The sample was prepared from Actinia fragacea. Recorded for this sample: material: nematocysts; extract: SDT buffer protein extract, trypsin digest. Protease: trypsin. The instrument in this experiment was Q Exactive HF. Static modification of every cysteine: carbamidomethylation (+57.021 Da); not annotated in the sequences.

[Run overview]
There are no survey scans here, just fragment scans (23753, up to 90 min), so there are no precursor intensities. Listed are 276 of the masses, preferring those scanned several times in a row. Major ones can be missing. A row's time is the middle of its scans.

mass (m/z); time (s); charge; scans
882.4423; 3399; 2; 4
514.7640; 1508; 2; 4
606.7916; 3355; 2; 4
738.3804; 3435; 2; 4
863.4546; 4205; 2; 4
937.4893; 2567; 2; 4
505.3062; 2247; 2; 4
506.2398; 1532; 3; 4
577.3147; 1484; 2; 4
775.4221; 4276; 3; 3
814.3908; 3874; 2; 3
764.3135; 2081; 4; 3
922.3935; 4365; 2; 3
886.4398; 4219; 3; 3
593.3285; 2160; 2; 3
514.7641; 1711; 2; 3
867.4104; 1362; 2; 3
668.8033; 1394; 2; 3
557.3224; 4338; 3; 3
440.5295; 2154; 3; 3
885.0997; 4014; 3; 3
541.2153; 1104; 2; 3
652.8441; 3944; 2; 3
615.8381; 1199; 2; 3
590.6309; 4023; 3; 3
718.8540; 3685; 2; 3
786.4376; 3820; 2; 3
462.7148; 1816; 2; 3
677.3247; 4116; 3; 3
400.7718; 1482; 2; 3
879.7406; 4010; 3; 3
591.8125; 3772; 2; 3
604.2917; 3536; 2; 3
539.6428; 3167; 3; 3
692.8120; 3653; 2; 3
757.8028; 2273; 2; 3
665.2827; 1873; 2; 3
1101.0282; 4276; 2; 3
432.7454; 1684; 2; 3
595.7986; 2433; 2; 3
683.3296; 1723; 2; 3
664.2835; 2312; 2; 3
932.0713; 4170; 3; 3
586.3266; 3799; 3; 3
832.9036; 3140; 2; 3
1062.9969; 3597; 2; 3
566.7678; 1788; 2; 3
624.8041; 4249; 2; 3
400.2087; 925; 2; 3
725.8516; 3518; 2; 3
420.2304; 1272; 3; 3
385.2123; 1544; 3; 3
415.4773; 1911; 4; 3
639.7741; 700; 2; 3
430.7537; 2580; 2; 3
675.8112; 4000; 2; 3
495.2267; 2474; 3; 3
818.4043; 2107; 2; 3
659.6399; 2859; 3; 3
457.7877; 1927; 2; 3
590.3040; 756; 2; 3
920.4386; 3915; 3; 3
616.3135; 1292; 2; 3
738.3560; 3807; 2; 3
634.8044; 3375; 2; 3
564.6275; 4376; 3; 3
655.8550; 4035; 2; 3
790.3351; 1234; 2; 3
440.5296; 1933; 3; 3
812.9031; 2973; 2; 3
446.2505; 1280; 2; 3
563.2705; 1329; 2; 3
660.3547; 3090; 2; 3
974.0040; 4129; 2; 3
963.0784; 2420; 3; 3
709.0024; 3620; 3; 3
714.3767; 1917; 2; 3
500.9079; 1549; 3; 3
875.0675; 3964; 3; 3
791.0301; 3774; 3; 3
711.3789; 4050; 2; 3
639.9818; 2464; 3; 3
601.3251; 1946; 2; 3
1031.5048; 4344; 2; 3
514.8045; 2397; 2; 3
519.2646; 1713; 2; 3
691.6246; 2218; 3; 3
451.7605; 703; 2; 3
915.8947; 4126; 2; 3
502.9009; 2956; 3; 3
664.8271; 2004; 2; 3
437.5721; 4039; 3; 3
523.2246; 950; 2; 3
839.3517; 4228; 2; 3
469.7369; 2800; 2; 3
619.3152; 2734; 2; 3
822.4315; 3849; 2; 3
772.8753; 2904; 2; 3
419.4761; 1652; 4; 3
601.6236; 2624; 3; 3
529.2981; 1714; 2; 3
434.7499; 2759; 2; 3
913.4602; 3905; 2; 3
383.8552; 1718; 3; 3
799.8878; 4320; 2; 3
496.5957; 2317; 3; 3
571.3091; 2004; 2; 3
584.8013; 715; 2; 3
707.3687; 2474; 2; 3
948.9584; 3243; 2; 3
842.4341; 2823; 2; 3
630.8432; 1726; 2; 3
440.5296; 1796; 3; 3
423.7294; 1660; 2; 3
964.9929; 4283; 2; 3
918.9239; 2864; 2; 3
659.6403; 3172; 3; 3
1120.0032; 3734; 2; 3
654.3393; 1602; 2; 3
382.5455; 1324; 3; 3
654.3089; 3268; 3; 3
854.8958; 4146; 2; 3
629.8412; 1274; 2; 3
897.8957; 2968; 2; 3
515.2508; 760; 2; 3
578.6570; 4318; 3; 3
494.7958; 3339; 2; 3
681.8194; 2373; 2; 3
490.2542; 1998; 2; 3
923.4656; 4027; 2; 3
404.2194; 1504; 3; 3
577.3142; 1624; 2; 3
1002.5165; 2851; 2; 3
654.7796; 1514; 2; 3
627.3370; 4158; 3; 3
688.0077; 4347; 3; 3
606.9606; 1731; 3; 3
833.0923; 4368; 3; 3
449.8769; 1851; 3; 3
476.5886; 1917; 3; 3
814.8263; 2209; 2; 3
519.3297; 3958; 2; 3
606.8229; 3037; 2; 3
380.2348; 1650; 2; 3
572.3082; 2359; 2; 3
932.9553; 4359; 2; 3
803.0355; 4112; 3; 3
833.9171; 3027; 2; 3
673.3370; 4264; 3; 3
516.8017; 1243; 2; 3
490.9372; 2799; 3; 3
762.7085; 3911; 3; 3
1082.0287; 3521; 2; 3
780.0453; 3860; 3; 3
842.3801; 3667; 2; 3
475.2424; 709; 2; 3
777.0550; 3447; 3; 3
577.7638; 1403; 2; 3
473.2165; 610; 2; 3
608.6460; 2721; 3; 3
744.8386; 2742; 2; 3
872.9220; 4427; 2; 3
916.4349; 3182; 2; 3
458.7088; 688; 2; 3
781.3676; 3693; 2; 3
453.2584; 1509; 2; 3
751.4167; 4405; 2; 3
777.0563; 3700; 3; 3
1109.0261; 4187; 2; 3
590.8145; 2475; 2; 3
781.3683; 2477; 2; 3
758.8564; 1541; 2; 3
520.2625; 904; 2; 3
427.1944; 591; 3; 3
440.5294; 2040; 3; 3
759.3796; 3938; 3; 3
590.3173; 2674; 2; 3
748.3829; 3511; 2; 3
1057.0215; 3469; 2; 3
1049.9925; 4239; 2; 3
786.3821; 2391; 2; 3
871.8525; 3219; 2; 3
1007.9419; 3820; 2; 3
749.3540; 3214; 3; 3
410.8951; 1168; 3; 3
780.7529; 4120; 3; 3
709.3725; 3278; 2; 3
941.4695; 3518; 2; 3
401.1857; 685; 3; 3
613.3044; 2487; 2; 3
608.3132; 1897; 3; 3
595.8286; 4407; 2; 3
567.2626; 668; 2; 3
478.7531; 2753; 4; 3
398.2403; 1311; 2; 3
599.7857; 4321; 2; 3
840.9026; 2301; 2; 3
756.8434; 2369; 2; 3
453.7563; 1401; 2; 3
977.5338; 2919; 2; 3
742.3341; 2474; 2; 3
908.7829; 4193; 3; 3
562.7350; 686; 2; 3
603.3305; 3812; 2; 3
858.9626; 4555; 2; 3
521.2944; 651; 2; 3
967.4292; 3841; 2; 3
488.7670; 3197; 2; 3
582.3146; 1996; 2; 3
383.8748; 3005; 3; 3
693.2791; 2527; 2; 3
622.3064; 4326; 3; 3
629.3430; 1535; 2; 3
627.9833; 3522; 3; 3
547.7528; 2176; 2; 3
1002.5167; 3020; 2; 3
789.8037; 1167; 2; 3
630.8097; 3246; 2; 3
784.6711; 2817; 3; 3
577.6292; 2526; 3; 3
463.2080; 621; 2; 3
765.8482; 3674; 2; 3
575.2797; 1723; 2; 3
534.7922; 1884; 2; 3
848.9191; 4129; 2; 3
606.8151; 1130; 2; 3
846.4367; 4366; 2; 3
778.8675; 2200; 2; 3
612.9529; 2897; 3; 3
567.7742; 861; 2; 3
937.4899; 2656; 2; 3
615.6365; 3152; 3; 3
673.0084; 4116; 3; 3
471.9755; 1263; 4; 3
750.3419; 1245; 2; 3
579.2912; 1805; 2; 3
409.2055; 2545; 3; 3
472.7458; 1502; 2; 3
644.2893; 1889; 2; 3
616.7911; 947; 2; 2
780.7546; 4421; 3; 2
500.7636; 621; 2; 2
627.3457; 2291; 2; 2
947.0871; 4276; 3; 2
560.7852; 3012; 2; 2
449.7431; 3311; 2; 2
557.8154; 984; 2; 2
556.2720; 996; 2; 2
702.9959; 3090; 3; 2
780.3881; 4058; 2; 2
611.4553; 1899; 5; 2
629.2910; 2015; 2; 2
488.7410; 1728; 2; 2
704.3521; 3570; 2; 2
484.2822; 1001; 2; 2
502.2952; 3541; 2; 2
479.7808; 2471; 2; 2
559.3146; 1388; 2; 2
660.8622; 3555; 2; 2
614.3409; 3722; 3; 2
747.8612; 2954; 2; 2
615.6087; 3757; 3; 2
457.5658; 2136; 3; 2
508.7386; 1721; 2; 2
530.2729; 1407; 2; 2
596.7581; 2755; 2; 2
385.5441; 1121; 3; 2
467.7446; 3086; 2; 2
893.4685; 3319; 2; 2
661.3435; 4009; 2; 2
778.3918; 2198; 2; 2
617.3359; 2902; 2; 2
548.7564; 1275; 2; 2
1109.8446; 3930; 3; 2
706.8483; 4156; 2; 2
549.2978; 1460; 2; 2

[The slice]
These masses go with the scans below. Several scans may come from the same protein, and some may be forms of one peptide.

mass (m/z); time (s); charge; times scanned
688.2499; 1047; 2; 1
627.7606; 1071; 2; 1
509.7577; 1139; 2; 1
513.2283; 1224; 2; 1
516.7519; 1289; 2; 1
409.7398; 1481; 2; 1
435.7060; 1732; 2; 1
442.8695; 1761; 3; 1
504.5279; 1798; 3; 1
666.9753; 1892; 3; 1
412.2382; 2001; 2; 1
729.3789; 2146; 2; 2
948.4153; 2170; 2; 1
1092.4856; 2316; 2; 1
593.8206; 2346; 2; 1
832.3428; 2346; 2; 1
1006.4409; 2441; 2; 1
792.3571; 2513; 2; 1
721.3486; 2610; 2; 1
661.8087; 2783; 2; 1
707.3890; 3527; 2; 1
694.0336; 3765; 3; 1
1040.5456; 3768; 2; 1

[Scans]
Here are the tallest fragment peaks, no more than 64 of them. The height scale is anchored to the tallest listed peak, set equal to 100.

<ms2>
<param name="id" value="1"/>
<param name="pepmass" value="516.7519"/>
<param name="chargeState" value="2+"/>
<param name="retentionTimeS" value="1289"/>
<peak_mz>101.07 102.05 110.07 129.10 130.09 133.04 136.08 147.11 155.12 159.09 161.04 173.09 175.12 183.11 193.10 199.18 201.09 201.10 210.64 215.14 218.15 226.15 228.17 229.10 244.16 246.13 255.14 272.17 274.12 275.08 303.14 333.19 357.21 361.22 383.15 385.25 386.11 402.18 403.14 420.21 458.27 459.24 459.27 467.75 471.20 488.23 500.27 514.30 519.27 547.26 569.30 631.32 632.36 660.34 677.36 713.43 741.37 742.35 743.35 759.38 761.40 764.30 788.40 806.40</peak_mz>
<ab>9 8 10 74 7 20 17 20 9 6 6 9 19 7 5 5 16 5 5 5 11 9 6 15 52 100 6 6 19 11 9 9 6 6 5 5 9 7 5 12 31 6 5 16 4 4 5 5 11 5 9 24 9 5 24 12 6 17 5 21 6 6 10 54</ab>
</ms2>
Top candidate: CLQGGCIPK [99%]
Assigned peaks: 147.11 [y1] | 244.16 [y2] | 631.32 [y6] | 759.38 [y7] | 274.12 [b2] | 402.18 [b3] | 129.10 [y1-H2O] | 130.09 [y1-NH3] | 226.15 [y2-H2O] | 742.35 [y7-NH3] | 133.04 [a1] | 246.13 [a2] | 275.08 [int GGC] | 403.14 [int QGGC] | 101.07 [imm Q]

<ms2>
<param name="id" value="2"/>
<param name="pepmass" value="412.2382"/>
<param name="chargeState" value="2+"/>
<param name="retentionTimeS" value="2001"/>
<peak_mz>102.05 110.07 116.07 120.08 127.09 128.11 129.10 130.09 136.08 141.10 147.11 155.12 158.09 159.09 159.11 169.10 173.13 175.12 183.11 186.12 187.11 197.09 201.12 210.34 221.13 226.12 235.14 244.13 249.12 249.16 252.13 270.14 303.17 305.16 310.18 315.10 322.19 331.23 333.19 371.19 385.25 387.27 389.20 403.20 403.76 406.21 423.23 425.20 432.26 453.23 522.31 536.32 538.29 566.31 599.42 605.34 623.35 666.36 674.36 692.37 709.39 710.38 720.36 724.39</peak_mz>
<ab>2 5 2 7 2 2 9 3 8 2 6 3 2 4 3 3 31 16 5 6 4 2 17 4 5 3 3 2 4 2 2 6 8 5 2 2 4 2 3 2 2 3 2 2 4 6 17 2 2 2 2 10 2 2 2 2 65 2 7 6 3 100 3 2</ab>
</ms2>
Top candidate: ISSITFR [99%]
Assigned peaks: 175.12 [y1] | 322.19 [y2] | 423.23 [y3] | 536.32 [y4] | 623.35 [y5] | 710.38 [y6] | 201.12 [b2] | 158.09 [y1-NH3] | 305.16 [y2-NH3] | 406.21 [y3-NH3] | 605.34 [y5-H2O] | 303.17 [y5-H2O^2+] | 692.37 [y6-H2O] | 183.11 [b2-H2O] | 270.14 [b3-H2O] | 173.13 [a2] | 221.13 [int TF-CO] | 249.12 [int TF] | 389.20 [int SSIT] | 120.08 [imm F]

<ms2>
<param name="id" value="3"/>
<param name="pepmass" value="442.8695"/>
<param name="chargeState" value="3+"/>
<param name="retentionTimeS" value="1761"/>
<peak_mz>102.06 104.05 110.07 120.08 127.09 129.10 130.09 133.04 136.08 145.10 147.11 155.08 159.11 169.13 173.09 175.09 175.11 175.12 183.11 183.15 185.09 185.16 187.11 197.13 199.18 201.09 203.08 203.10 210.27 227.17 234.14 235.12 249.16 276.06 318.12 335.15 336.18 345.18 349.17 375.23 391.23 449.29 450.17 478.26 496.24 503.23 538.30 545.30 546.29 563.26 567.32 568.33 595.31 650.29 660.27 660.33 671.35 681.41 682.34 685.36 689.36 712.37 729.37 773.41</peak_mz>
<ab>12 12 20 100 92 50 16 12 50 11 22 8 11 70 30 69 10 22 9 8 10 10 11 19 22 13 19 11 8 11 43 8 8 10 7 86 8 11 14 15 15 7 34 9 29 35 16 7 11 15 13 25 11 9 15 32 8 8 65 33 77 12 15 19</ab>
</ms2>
Top candidate: KVCDFNIDCR [99%]
Assigned peaks: 175.12 [y1] | 335.15 [y2] | 450.17 [y3] | 563.26 [y4] | 503.23 [b4] | 650.29 [b5] | 318.12 [y2-NH3] | 660.27 [y5-NH3] | 120.08 [imm F] | 133.04 [imm C(cam)]

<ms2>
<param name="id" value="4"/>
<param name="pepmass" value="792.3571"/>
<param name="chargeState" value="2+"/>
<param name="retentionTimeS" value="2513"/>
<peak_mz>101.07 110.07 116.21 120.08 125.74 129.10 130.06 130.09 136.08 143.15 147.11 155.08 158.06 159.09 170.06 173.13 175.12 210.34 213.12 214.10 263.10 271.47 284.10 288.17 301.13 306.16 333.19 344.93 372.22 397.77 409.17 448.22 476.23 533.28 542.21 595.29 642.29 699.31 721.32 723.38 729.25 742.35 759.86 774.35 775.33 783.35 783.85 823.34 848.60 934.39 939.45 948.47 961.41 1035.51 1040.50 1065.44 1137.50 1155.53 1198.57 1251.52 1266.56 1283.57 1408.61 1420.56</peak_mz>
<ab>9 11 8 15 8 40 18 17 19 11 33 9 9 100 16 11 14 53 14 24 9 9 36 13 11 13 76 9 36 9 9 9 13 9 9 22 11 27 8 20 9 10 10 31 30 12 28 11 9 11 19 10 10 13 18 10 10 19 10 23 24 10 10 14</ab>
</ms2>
Top candidate: WNQDTTDKFDWK [99%]
Assigned peaks: 147.11 [y1] | 333.19 [y2] | 448.22 [y3] | 595.29 [y4] | 723.38 [y5] | 939.45 [y7] | 1040.50 [y8] | 1155.53 [y9] | 1283.57 [y10] | 642.29 [y10^2+] | 699.31 [y11^2+] | 301.13 [b2] | 1251.52 [b10] | 129.10 [y1-H2O] | 130.09 [y1-NH3] | 1137.50 [y9-H2O] | 1266.56 [y10-NH3] | 284.10 [b2-NH3] | 1420.56 [b11-NH3] | 783.35 [precursor-H2O^2+] | 783.85 [precursor-NH3^2+] | 263.10 [int FD] | 101.07 [imm Q] | 120.08 [imm F] | 159.09 [imm W]

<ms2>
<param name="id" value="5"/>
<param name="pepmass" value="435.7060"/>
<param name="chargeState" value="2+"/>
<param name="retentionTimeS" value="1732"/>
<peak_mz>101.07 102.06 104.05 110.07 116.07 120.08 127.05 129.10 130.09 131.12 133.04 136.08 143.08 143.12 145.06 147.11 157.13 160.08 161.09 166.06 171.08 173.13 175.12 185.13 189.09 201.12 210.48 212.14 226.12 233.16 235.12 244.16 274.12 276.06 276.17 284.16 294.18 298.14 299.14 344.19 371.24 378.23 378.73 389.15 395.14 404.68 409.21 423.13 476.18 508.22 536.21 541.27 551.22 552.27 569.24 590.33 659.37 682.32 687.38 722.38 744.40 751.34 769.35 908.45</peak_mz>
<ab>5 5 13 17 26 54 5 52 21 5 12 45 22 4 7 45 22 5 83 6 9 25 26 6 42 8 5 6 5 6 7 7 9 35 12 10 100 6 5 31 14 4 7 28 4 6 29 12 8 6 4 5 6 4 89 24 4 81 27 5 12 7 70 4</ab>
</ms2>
Top candidate: TSLCDFK [99%]
Assigned peaks: 147.11 [y1] | 294.18 [y2] | 409.21 [y3] | 569.24 [y4] | 682.32 [y5] | 769.35 [y6] | 189.09 [b2] | 129.10 [y1-H2O] | 130.09 [y1-NH3] | 276.17 [y2-H2O] | 551.22 [y4-H2O] | 751.34 [y6-H2O] | 171.08 [b2-H2O] | 284.16 [b3-H2O] | 161.09 [a2] | 173.13 [int SL-CO] | 201.12 [int SL] | 274.12 [int LC] | 276.06 [int CD] | 389.15 [int LCD] | 423.13 [int CDF] | 476.18 [int SLCD] | 536.21 [int LCDF] | 120.08 [imm F] | 133.04 [imm C(cam)]

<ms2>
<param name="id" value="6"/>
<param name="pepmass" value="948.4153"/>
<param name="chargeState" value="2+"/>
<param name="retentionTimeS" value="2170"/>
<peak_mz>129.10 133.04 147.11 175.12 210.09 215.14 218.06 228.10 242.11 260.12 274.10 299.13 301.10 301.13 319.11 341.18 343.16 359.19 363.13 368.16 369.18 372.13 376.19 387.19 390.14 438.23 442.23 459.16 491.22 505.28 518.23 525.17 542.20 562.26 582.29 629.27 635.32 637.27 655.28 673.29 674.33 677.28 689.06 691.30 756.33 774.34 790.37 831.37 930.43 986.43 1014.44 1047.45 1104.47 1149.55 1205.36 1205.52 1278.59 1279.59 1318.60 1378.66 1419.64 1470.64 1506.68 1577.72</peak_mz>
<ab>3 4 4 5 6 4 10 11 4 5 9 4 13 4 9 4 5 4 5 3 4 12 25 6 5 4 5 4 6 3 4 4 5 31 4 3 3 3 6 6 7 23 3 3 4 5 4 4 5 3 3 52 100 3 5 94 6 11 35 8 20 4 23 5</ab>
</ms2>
Top candidate: GCTASTLTGPCIDADNSR [99%]
Assigned peaks: 175.12 [y1] | 376.19 [y3] | 491.22 [y4] | 562.26 [y5] | 677.28 [y6] | 790.37 [y7] | 1047.45 [y9] | 1104.47 [y10] | 1205.52 [y11] | 1318.60 [y12] | 1419.64 [y13] | 1506.68 [y14] | 1577.72 [y15] | 218.06 [b2] | 319.11 [b3] | 390.14 [b4] | 691.30 [b7] | 301.10 [b3-H2O] | 372.13 [b4-H2O] | 459.16 [b5-H2O] | 673.29 [b7-H2O] | 774.34 [b8-H2O] | 831.37 [b9-H2O] | 215.14 [int TL] | 242.11 [int TAS-H2O] | 260.12 [int TAS] | 133.04 [imm C(cam)]

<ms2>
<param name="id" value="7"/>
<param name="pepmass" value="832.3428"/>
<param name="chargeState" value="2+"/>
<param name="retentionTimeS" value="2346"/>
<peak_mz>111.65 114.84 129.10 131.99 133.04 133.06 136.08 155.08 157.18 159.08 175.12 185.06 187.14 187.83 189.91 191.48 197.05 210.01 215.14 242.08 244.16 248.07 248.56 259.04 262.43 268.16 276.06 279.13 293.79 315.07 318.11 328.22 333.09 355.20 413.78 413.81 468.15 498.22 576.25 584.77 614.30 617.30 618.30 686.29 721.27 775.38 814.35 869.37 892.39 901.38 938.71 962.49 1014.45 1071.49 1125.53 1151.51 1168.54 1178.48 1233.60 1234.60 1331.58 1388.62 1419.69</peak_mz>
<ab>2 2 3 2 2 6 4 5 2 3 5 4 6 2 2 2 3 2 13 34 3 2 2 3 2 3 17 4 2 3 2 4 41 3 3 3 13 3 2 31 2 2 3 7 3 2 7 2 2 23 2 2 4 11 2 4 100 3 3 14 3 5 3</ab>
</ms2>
Top candidate: DCGYPGISQSTCYR [99%]
Assigned peaks: 175.12 [y1] | 498.22 [y3] | 686.29 [y5] | 814.35 [y6] | 901.38 [y7] | 1014.45 [y8] | 1071.49 [y9] | 1168.54 [y10] | 584.77 [y10^2+] | 1388.62 [y12] | 276.06 [b2] | 333.09 [b3] | 1151.51 [y10-NH3] | 576.25 [y10-NH3^2+] | 315.07 [b3-H2O] | 248.07 [a2] | 155.08 [int PG] | 268.16 [int PGI] | 355.20 [int PGIS] | 133.04 [imm C(cam)] | 136.08 [imm Y]

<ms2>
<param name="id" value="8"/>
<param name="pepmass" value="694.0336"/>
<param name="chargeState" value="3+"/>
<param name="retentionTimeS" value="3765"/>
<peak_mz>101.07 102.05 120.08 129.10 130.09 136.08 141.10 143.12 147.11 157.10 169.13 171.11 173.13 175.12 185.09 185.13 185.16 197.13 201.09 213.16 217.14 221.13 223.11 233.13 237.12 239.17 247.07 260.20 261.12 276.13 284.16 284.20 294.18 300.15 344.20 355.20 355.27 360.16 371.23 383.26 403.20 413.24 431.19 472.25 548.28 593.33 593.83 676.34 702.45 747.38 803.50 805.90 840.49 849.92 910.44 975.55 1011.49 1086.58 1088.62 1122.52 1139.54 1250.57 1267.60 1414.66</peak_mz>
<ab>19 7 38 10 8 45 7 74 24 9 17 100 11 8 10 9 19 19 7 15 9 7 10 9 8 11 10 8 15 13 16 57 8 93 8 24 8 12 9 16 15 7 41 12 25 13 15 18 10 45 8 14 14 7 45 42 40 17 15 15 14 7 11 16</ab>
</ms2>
Top candidate: AVLVSPVFQQTYAQCQLK [99%]
Assigned peaks: 147.11 [y1] | 260.20 [y2] | 548.28 [y4] | 676.34 [y5] | 747.38 [y6] | 910.44 [y7] | 1011.49 [y8] | 1139.54 [y9] | 1267.60 [y10] | 1414.66 [y11] | 805.90 [y13^2+] | 171.11 [b2] | 284.20 [b3] | 383.26 [b4] | 129.10 [y1-H2O] | 130.09 [y1-NH3] | 371.23 [y3-NH3] | 1122.52 [y9-NH3] | 1250.57 [y10-NH3] | 143.12 [a2] | 355.27 [a4] | 157.10 [int SP-CO] | 169.13 [int PV-CO] | 185.09 [int SP] | 185.16 [int VL-CO] | 197.13 [int PV] | 213.16 [int VL] | 276.13 [int FQ] | 284.16 [int VSP] | 344.20 [int PVF] | 472.25 [int PVFQ] | 101.07 [imm Q] | 120.08 [imm F] | 136.08 [imm Y]

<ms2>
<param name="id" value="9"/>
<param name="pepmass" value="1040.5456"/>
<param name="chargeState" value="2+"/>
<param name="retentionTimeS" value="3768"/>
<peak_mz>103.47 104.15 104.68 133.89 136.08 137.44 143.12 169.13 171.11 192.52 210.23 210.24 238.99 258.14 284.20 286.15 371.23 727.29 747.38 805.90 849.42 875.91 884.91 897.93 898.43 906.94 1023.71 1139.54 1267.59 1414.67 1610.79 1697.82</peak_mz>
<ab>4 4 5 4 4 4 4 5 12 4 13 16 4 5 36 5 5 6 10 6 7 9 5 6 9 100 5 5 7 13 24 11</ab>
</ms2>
The same neutral mass as scan 8, in a different charge state and at about the same time. Recurring here: that scan's b2, b3, y6, y9, y11 and y13^2+.
Top candidate: AVLVSPVFQQTYAQCQLK [90%]
Assigned peaks: 747.38 [y6] | 1139.54 [y9] | 1414.67 [y11] | 1610.79 [y13] | 805.90 [y13^2+] | 1697.82 [y14] | 849.42 [y14^2+] | 171.11 [b2] | 284.20 [b3] | 371.23 [y3-NH3] | 143.12 [a2] | 136.08 [imm Y]

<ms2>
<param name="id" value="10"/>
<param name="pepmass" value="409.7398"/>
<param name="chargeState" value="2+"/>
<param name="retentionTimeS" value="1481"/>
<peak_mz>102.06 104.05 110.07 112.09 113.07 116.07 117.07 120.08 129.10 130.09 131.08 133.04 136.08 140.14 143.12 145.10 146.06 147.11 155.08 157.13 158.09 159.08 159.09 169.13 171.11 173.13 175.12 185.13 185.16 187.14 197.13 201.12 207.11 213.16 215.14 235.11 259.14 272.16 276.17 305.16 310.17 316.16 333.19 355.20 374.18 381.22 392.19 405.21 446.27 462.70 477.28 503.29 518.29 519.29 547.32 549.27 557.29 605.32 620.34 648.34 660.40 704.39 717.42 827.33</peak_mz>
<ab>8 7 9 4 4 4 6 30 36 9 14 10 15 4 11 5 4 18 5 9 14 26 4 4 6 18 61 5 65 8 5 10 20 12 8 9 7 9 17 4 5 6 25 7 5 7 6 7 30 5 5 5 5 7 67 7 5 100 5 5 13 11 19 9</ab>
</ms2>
Top candidate: TGLTIGTR [99%]
Assigned peaks: 175.12 [y1] | 276.17 [y2] | 333.19 [y3] | 446.27 [y4] | 547.32 [y5] | 660.40 [y6] | 717.42 [y7] | 159.08 [b2] | 272.16 [b3] | 158.09 [y1-NH3] | 259.14 [y2-NH3] | 316.16 [y3-NH3] | 355.20 [b4-H2O] | 131.08 [a2] | 112.09 [imm R-NH3]

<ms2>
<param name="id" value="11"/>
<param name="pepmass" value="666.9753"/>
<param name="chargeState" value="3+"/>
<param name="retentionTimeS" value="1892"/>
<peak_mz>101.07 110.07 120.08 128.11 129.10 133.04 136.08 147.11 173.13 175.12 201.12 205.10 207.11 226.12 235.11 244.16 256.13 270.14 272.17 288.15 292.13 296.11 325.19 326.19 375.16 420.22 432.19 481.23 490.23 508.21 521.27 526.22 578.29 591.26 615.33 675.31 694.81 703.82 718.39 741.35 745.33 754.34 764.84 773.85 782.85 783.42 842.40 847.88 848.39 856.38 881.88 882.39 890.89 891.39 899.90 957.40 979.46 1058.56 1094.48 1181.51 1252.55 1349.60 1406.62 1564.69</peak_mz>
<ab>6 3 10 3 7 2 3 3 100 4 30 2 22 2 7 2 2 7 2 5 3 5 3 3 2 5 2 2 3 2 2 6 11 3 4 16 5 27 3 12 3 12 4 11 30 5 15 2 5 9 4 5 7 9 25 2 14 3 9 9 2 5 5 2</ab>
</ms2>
Top candidate: TVSFGTGPASDHTYGTSTGR [99%]
Assigned peaks: 175.12 [y1] | 420.22 [y4] | 521.27 [y5] | 578.29 [y6] | 741.35 [y7] | 842.40 [y8] | 979.46 [y9] | 490.23 [y9^2+] | 1094.48 [y10] | 1181.51 [y11] | 591.26 [y11^2+] | 1252.55 [y12] | 1349.60 [y13] | 675.31 [y13^2+] | 1406.62 [y14] | 703.82 [y14^2+] | 754.34 [y15^2+] | 1564.69 [y16] | 782.85 [y16^2+] | 856.38 [y17^2+] | 899.90 [y18^2+] | 201.12 [b2] | 288.15 [b3] | 481.23 [y9-H2O^2+] | 694.81 [y14-H2O^2+] | 745.33 [y15-H2O^2+] | 773.85 [y16-H2O^2+] | 890.89 [y18-H2O^2+] | 891.39 [y18-NH3^2+] | 270.14 [b3-H2O] | 173.13 [a2] | 205.10 [int FG] | 207.11 [int SF-CO] | 226.12 [int GPA] | 235.11 [int SF] | 256.13 [int TGP] | 292.13 [int SFG] | 508.21 [int PASDH] | 110.07 [imm H] | 120.08 [imm F] | 136.08 [imm Y]

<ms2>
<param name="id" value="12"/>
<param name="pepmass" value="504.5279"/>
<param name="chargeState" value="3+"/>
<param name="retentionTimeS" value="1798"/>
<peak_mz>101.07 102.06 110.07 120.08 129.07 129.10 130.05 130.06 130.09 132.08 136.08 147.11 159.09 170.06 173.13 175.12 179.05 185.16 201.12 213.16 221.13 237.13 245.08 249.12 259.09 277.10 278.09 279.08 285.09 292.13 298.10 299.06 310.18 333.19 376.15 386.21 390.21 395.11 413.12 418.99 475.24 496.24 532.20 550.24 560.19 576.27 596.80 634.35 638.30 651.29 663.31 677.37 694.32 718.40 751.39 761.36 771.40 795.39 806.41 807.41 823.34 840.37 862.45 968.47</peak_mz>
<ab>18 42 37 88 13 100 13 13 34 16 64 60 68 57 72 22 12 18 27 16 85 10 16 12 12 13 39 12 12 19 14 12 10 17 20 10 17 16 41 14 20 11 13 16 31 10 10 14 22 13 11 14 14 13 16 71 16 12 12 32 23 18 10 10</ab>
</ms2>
Top candidate: HCDFEGDTCGWK [99%]
Assigned peaks: 147.11 [y1] | 333.19 [y2] | 390.21 [y3] | 550.24 [y4] | 651.29 [y5] | 823.34 [y7] | 298.10 [b2] | 413.12 [b3] | 560.19 [b4] | 129.10 [y1-H2O] | 130.09 [y1-NH3] | 395.11 [b3-H2O] | 532.20 [a4] | 102.06 [imm E] | 110.07 [imm H] | 120.08 [imm F] | 159.09 [imm W]

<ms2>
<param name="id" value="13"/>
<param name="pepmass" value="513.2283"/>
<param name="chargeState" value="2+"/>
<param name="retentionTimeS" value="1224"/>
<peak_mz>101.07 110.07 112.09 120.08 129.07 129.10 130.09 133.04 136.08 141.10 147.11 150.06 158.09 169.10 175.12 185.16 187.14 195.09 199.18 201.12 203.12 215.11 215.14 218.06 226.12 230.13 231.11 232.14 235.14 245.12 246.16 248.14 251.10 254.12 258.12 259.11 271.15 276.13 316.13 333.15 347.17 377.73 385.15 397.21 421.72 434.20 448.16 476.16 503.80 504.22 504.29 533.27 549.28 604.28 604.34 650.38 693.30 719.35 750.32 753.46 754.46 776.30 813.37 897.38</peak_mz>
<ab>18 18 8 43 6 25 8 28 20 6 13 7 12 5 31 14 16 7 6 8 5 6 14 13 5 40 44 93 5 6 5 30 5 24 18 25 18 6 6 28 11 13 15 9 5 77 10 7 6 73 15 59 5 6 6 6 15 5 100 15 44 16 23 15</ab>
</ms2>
Top candidate: QFGCVSDGR [99%]
Assigned peaks: 175.12 [y1] | 232.14 [y2] | 347.17 [y3] | 434.20 [y4] | 533.27 [y5] | 693.30 [y6] | 750.32 [y7] | 897.38 [y8] | 276.13 [b2] | 333.15 [b3] | 158.09 [y1-NH3] | 215.11 [y2-NH3] | 258.12 [b2-H2O] | 259.11 [b2-NH3] | 316.13 [b3-NH3] | 476.16 [b4-NH3] | 776.30 [b7-H2O] | 101.07 [a1] | 248.14 [a2] | 504.22 [precursor-H2O^2+] | 218.06 [int GC] | 112.09 [imm R-NH3] | 120.08 [imm F] | 133.04 [imm C(cam)]

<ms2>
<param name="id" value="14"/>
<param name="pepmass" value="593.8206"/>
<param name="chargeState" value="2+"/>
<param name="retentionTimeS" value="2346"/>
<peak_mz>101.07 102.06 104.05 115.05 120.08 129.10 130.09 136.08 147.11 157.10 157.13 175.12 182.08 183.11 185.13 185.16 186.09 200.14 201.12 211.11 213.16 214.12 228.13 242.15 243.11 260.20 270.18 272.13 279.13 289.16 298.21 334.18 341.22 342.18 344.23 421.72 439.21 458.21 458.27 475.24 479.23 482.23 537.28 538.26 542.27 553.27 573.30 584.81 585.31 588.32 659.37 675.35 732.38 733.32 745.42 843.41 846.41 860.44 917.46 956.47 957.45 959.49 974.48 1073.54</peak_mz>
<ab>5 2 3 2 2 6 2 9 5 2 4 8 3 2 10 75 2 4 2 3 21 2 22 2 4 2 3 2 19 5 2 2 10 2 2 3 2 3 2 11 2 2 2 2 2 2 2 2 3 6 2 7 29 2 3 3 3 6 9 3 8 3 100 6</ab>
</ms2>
Top candidate: LVGGQGSIWNR [99%]
Assigned peaks: 175.12 [y1] | 289.16 [y2] | 475.24 [y3] | 588.32 [y4] | 675.35 [y5] | 732.38 [y6] | 860.44 [y7] | 917.46 [y8] | 974.48 [y9] | 1073.54 [y10] | 537.28 [y10^2+] | 213.16 [b2] | 270.18 [b3] | 272.13 [y2-NH3] | 458.21 [y3-NH3] | 843.41 [y7-NH3] | 421.72 [y7-H2O^2+] | 956.47 [y9-H2O] | 957.45 [y9-NH3] | 479.23 [y9-NH3^2+] | 185.16 [a2] | 584.81 [precursor-H2O^2+] | 115.05 [int GG] | 129.10 [int VG-CO] | 157.10 [int VG] | 183.11 [int SI-H2O] | 186.09 [int GQ] | 201.12 [int SI] | 214.12 [int VGG] | 243.11 [int GGQ] | 342.18 [int VGGQ] | 101.07 [imm Q] | 585.31 [precursor-H2O^2+ 13C]

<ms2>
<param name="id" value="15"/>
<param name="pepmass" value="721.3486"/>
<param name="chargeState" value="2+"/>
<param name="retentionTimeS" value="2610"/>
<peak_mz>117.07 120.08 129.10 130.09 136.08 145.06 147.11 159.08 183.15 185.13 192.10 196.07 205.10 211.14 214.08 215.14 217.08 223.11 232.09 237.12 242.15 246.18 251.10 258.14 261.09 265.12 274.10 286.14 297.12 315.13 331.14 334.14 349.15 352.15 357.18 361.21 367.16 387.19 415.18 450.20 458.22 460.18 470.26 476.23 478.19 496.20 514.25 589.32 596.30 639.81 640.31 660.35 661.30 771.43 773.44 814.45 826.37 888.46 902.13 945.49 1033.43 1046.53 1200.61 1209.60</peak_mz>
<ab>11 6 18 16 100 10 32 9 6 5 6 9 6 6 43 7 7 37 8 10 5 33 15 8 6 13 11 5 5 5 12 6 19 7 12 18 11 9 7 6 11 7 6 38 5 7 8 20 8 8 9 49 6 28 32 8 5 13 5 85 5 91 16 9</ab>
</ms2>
Top candidate: GSSYTGDIAIDDVK via the M+1 peak [99%]
Assigned peaks: 147.11 [y1] | 246.18 [y2] | 361.21 [y3] | 476.23 [y4] | 589.32 [y5] | 660.35 [y6] | 773.44 [y7] | 888.46 [y8] | 945.49 [y9] | 1046.53 [y10] | 1209.60 [y11] | 145.06 [b2] | 232.09 [b3] | 496.20 [b5] | 129.10 [y1-H2O] | 130.09 [y1-NH3] | 458.22 [y4-H2O] | 596.30 [y11-H2O^2+] | 639.81 [y12-H2O^2+] | 214.08 [b3-H2O] | 478.19 [b5-H2O] | 117.07 [a2] | 159.08 [int TG] | 185.13 [int IA] | 223.11 [int SY-CO] | 237.12 [int YT-CO] | 251.10 [int SY] | 265.12 [int YT] | 274.10 [int TGD] | 286.14 [int GDI] | 334.14 [int SYT-H2O] | 352.15 [int SYT] | 357.18 [int GDIA] | 387.19 [int TGDI] | 415.18 [int AIDD] | 136.08 [imm Y] | 640.31 [y12-H2O^2+ 13C]

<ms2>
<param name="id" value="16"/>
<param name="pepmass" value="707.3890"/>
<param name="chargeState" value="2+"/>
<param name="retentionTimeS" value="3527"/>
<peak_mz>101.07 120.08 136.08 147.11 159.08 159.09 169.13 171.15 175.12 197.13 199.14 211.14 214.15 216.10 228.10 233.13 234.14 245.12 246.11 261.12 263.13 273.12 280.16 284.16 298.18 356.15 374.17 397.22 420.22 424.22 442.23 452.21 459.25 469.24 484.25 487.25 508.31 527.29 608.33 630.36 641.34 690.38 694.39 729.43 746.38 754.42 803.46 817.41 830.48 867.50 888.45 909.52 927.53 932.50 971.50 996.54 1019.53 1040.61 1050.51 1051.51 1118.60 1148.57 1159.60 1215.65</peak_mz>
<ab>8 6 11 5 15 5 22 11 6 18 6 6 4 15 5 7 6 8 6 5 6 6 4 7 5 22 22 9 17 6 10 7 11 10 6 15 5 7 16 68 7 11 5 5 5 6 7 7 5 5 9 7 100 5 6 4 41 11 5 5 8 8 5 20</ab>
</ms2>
Top candidate: TGSQLPTVPIWSK [99%]
Assigned peaks: 147.11 [y1] | 234.14 [y2] | 420.22 [y3] | 630.36 [y5] | 729.43 [y6] | 830.48 [y7] | 927.53 [y8] | 1040.61 [y9] | 159.08 [b2] | 246.11 [b3] | 374.17 [b4] | 487.25 [b5] | 909.52 [y8-H2O] | 228.10 [b3-H2O] | 356.15 [b4-H2O] | 469.24 [b5-H2O] | 459.25 [a5] | 169.13 [int VP-CO] | 197.13 [int VP] | 211.14 [int LP] | 216.10 [int SQ] | 273.12 [int GSQ] | 280.16 [int PTV-H2O] | 298.18 [int PTV] | 397.22 [int PIW] | 484.25 [int PIWS] | 508.31 [int PTVPI] | 694.39 [int PTVPIW] | 101.07 [imm Q] | 159.09 [imm W]
Probably mixed in: KGEDLLESVPYAADTIQNR [z=3] - 175.12 [y1] | 746.38 [y6] | 817.41 [y7] | 888.45 [y8] | 971.50 [b9] | 1051.51 [y9] | 1148.57 [y10]

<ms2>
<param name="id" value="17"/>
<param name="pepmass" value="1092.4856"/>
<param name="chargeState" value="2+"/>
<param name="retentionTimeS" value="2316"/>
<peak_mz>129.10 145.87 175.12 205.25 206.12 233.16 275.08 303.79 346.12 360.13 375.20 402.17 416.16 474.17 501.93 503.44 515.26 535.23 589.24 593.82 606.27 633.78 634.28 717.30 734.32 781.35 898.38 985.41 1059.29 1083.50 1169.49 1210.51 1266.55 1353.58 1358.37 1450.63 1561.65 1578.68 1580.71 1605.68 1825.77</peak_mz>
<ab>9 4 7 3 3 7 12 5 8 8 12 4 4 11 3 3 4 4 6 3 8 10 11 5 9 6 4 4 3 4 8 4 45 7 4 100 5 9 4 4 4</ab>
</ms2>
Top candidate: FINCAQPSPPSSCSSNQFR [99%]
Assigned peaks: 175.12 [y1] | 898.38 [y7] | 985.41 [y8] | 1169.49 [y10] | 1266.55 [y11] | 633.78 [y11^2+] | 1353.58 [y12] | 1450.63 [y13] | 1578.68 [y14] | 375.20 [b3] | 535.23 [b4] | 606.27 [b5] | 734.32 [b6] | 1561.65 [y14-NH3] | 589.24 [b5-NH3] | 717.30 [b6-NH3] | 233.16 [a2] | 275.08 [int NC] | 346.12 [int NCA] | 360.13 [int CAQ] | 474.17 [int NCAQ] | 634.28 [y11^2+ 13C]

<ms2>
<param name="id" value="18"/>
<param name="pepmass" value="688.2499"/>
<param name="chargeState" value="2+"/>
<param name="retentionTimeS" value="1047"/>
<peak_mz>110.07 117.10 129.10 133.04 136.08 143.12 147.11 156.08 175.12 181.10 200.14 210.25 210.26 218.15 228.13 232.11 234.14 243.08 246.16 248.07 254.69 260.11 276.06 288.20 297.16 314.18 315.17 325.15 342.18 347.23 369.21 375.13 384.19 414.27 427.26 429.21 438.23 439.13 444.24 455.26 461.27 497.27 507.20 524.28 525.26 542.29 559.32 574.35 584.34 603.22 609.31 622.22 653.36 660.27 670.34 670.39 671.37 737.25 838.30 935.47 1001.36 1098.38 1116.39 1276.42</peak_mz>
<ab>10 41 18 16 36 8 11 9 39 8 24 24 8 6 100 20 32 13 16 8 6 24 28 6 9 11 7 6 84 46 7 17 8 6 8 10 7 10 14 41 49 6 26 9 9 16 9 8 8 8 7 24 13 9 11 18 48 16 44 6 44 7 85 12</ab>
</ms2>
Top candidate: VCDYTDDCGDR [99%]
Assigned peaks: 175.12 [y1] | 507.20 [y4] | 622.22 [y5] | 737.25 [y6] | 838.30 [y7] | 1001.36 [y8] | 1116.39 [y9] | 1276.42 [y10] | 260.11 [b2] | 375.13 [b3] | 1098.38 [y9-H2O] | 232.11 [a2] | 439.13 [int CDY] | 133.04 [imm C(cam)] | 136.08 [imm Y]

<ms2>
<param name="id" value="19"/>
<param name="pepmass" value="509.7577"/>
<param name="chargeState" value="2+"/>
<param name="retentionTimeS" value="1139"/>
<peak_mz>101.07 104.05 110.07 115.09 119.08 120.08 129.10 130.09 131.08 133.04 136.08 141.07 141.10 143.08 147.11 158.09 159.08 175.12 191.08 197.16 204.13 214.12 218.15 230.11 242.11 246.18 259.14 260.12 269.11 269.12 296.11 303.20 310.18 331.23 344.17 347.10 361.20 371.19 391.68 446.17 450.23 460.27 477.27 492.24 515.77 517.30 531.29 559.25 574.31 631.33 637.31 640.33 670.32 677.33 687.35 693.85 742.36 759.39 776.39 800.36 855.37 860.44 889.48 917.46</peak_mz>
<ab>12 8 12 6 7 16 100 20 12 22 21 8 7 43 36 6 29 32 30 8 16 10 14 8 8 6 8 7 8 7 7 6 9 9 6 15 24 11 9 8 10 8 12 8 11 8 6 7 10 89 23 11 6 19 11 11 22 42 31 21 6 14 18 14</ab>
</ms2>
Top candidate: TGTQGNVWR [99%]
Assigned peaks: 175.12 [y1] | 361.20 [y2] | 460.27 [y3] | 574.31 [y4] | 631.33 [y5] | 759.39 [y6] | 860.44 [y7] | 917.46 [y8] | 159.08 [b2] | 260.12 [b3] | 158.09 [y1-NH3] | 344.17 [y2-NH3] | 742.36 [y6-NH3] | 450.23 [y8-H2O^2+] | 141.07 [b2-H2O] | 242.11 [b3-H2O] | 131.08 [a2] | 101.07 [imm Q]

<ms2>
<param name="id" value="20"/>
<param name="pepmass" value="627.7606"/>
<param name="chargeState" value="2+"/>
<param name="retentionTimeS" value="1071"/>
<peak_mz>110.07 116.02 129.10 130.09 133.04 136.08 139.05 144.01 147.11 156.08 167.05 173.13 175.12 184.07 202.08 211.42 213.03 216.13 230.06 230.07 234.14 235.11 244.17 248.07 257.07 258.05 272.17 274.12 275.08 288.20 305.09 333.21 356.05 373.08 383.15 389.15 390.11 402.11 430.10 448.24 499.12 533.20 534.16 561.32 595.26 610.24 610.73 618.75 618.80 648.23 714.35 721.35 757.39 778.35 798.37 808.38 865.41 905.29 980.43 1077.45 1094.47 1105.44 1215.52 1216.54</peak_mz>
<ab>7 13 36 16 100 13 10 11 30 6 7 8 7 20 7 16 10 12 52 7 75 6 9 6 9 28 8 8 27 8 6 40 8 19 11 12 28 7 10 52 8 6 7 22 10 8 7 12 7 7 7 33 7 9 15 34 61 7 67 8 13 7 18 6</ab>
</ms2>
Top candidate: CNDGSCIDVSK [99%]
Assigned peaks: 147.11 [y1] | 234.14 [y2] | 333.21 [y3] | 448.24 [y4] | 561.32 [y5] | 721.35 [y6] | 808.38 [y7] | 865.41 [y8] | 980.43 [y9] | 1094.47 [y10] | 275.08 [b2] | 390.11 [b3] | 534.16 [b5] | 129.10 [y1-H2O] | 130.09 [y1-NH3] | 216.13 [y2-H2O] | 1077.45 [y10-NH3] | 257.07 [b2-H2O] | 258.05 [b2-NH3] | 373.08 [b3-NH3] | 430.10 [b4-NH3] | 133.04 [a1] | 618.75 [precursor-H2O^2+] | 230.06 [int SC-H2O] | 248.07 [int SC] | 274.12 [int CI] | 305.09 [int GSC] | 389.15 [int CID]

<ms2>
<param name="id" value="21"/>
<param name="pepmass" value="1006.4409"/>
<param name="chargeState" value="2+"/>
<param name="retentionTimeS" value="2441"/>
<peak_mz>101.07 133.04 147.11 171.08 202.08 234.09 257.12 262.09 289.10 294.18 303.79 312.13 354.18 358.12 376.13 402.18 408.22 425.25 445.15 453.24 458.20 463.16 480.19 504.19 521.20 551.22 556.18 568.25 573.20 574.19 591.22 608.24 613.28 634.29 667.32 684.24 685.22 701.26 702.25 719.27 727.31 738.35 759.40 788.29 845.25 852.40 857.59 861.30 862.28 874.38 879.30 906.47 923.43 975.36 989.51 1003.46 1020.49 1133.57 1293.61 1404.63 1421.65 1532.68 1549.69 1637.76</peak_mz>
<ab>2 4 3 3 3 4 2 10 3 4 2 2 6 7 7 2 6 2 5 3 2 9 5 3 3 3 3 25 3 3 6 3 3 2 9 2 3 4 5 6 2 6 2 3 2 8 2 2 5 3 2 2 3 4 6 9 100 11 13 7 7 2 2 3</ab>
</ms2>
Top candidate: CTNSQQCIPANAVCNFK [99%]
Assigned peaks: 147.11 [y1] | 294.18 [y2] | 408.22 [y3] | 568.25 [y4] | 667.32 [y5] | 738.35 [y6] | 852.40 [y7] | 923.43 [y8] | 1020.49 [y9] | 1133.57 [y10] | 1293.61 [y11] | 1421.65 [y12] | 262.09 [b2] | 376.13 [b3] | 463.16 [b4] | 591.22 [b5] | 719.27 [b6] | 879.30 [b7] | 551.22 [y4-NH3] | 1003.46 [y9-NH3] | 1404.63 [y12-NH3] | 358.12 [b3-H2O] | 445.15 [b4-H2O] | 573.20 [b5-H2O] | 574.19 [b5-NH3] | 701.26 [b6-H2O] | 702.25 [b6-NH3] | 861.30 [b7-H2O] | 862.28 [b7-NH3] | 975.36 [b8-NH3] | 133.04 [a1] | 234.09 [a2] | 202.08 [int NS] | 257.12 [int QQ] | 289.10 [int QC] | 354.18 [int PANA] | 402.18 [int QCI] | 453.24 [int PANAV] | 458.20 [int NSQQ] | 504.19 [int SQQC] | 101.07 [imm Q]

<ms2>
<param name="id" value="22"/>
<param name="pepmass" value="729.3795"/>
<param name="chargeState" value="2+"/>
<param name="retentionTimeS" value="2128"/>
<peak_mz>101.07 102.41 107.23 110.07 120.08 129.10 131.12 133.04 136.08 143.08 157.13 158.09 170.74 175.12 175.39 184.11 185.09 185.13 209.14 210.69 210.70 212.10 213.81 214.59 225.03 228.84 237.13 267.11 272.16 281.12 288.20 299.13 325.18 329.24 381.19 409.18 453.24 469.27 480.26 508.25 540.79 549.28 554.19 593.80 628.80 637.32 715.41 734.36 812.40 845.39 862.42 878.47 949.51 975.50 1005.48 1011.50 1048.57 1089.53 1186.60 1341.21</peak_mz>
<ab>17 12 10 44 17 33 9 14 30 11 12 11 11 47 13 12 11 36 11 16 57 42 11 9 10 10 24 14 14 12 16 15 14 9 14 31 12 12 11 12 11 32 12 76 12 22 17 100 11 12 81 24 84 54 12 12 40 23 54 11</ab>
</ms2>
Top candidate: LASPNLQGQCTLR [99%]
Assigned peaks: 175.12 [y1] | 288.20 [y2] | 549.28 [y4] | 734.36 [y6] | 862.42 [y7] | 975.50 [y8] | 1089.53 [y9] | 1186.60 [y10] | 593.80 [y10^2+] | 637.32 [y11^2+] | 185.13 [b2] | 272.16 [b3] | 158.09 [y1-NH3] | 845.39 [y7-NH3] | 628.80 [y11-NH3^2+] | 157.13 [a2] | 184.11 [int PN-CO] | 185.09 [int SP] | 212.10 [int PN] | 281.12 [int SPN-H2O] | 299.13 [int SPN] | 325.18 [int PNL] | 453.24 [int PNLQ] | 101.07 [imm Q] | 133.04 [imm C(cam)]

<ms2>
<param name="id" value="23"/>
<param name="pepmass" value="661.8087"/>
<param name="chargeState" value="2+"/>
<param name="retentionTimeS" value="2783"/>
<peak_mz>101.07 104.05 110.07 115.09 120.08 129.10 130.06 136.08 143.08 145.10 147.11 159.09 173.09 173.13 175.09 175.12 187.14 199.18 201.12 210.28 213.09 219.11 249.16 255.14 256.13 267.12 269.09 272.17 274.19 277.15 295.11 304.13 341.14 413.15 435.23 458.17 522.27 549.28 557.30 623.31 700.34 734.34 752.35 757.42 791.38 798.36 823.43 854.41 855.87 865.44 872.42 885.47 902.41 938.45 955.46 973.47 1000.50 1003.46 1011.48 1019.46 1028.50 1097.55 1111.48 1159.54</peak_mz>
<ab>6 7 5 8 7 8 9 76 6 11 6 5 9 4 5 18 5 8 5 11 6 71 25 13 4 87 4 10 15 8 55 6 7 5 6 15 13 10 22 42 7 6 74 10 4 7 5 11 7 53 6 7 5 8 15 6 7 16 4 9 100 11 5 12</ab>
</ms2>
Top candidate: YMYIETSYPR [99%]
Assigned peaks: 175.12 [y1] | 272.17 [y2] | 435.23 [y3] | 522.27 [y4] | 623.31 [y5] | 752.35 [y6] | 865.44 [y7] | 1028.50 [y8] | 1159.54 [y9] | 295.11 [b2] | 458.17 [b3] | 255.14 [y2-NH3] | 734.34 [y6-H2O] | 1011.48 [y8-NH3] | 267.12 [a2] | 249.16 [int YI-CO] | 277.15 [int YI] | 104.05 [imm M] | 136.08 [imm Y]

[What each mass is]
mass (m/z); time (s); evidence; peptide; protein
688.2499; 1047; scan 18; VCDYTDDCGDR; MAM and LDL-receptor class A domain-containing protein 2-like (A0A6P8I808)
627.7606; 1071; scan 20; CNDGSCIDVSK; MAM and LDL-receptor class A domain-containing protein 2-like (A0A6P8I808)
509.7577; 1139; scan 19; TGTQGNVWR; MAM and LDL-receptor class A domain-containing protein 2-like (A0A6P8I808)
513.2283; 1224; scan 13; QFGCVSDGR; MAM and LDL-receptor class A domain-containing protein 2-like (A0A6P8I808)
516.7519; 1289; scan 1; CLQGGCIPK; MAM and LDL-receptor class A domain-containing protein 2-like (A0A6P8I808)
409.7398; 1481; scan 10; TGLTIGTR; MAM and LDL-receptor class A domain-containing protein 2-like (A0A6P8I808)
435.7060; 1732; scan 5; TSLCDFK; MAM and LDL-receptor class A domain-containing protein 2-like (A0A6P8I808)
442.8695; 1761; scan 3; KVCDFNIDCR; MAM and LDL-receptor class A domain-containing protein 2-like (A0A6P8I808)
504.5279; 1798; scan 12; HCDFEGDTCGWK; MAM and LDL-receptor class A domain-containing protein 2-like (A0A6P8I808)
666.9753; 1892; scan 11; TVSFGTGPASDHTYGTSTGR; MAM and LDL-receptor class A domain-containing protein 2-like (A0A6P8I808)
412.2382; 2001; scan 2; ISSITFR; MAM and LDL-receptor class A domain-containing protein 2-like (A0A6P8I808)
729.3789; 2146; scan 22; LASPNLQGQCTLR; MAM and LDL-receptor class A domain-containing protein 2-like (A0A6P8I808)
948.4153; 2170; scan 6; GCTASTLTGPCIDADNSR; MAM and LDL-receptor class A domain-containing protein 2-like (A0A6P8I808)
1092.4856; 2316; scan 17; FINCAQPSPPSSCSSNQFR; MAM and LDL-receptor class A domain-containing protein 2-like (A0A6P8I808)
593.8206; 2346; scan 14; LVGGQGSIWNR; MAM and LDL-receptor class A domain-containing protein 2-like (A0A6P8I808)
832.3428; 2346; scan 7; DCGYPGISQSTCYR; MAM and LDL-receptor class A domain-containing protein 2-like (A0A6P8I808)
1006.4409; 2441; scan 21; CTNSQQCIPANAVCNFK; MAM and LDL-receptor class A domain-containing protein 2-like (A0A6P8I808)
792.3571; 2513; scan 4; WNQDTTDKFDWK; MAM and LDL-receptor class A domain-containing protein 2-like (A0A6P8I808)
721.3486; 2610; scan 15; GSSYTGDIAIDDVK via the M+1 peak; MAM and LDL-receptor class A domain-containing protein 2-like (A0A6P8I808)
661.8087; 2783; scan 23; YMYIETSYPR; MAM and LDL-receptor class A domain-containing protein 2-like (A0A6P8I808)
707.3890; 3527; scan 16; TGSQLPTVPIWSK; MAM and LDL-receptor class A domain-containing protein 2-like (A0A6P8I808)
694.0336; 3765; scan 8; AVLVSPVFQQTYAQCQLK; MAM and LDL-receptor class A domain-containing protein 2-like (A0A6P8I808)
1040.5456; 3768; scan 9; AVLVSPVFQQTYAQCQLK; MAM and LDL-receptor class A domain-containing protein 2-like (A0A6P8I808)

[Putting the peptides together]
- Scans 1, 2, 3, 4, 5, 6, 7, 8, 9, 10, 11, 12, 13, 14, 15, 16, 17, 18, 19, 20, 21, 22 and 23: 22 peptides of MAM and LDL-receptor class A domain-containing protein 2-like (LOC116297172, A0A6P8I808, Actinia tenebrosa). These scans cover residues 3023-3031, 3213-3226, 3442-3453, 4113-4124, 4160-4169, 4210-4217, 4499-4512, 4654-4666, 4748-4767, 5278-5288, 5490-5500, 5788-5794, 5912-5928, 6097-6115, 6392-6409, 6427-6444, 6633-6645, 6756-6764, 6770-6779, 7106-7116 and 7399-7414 of its 9520 residues.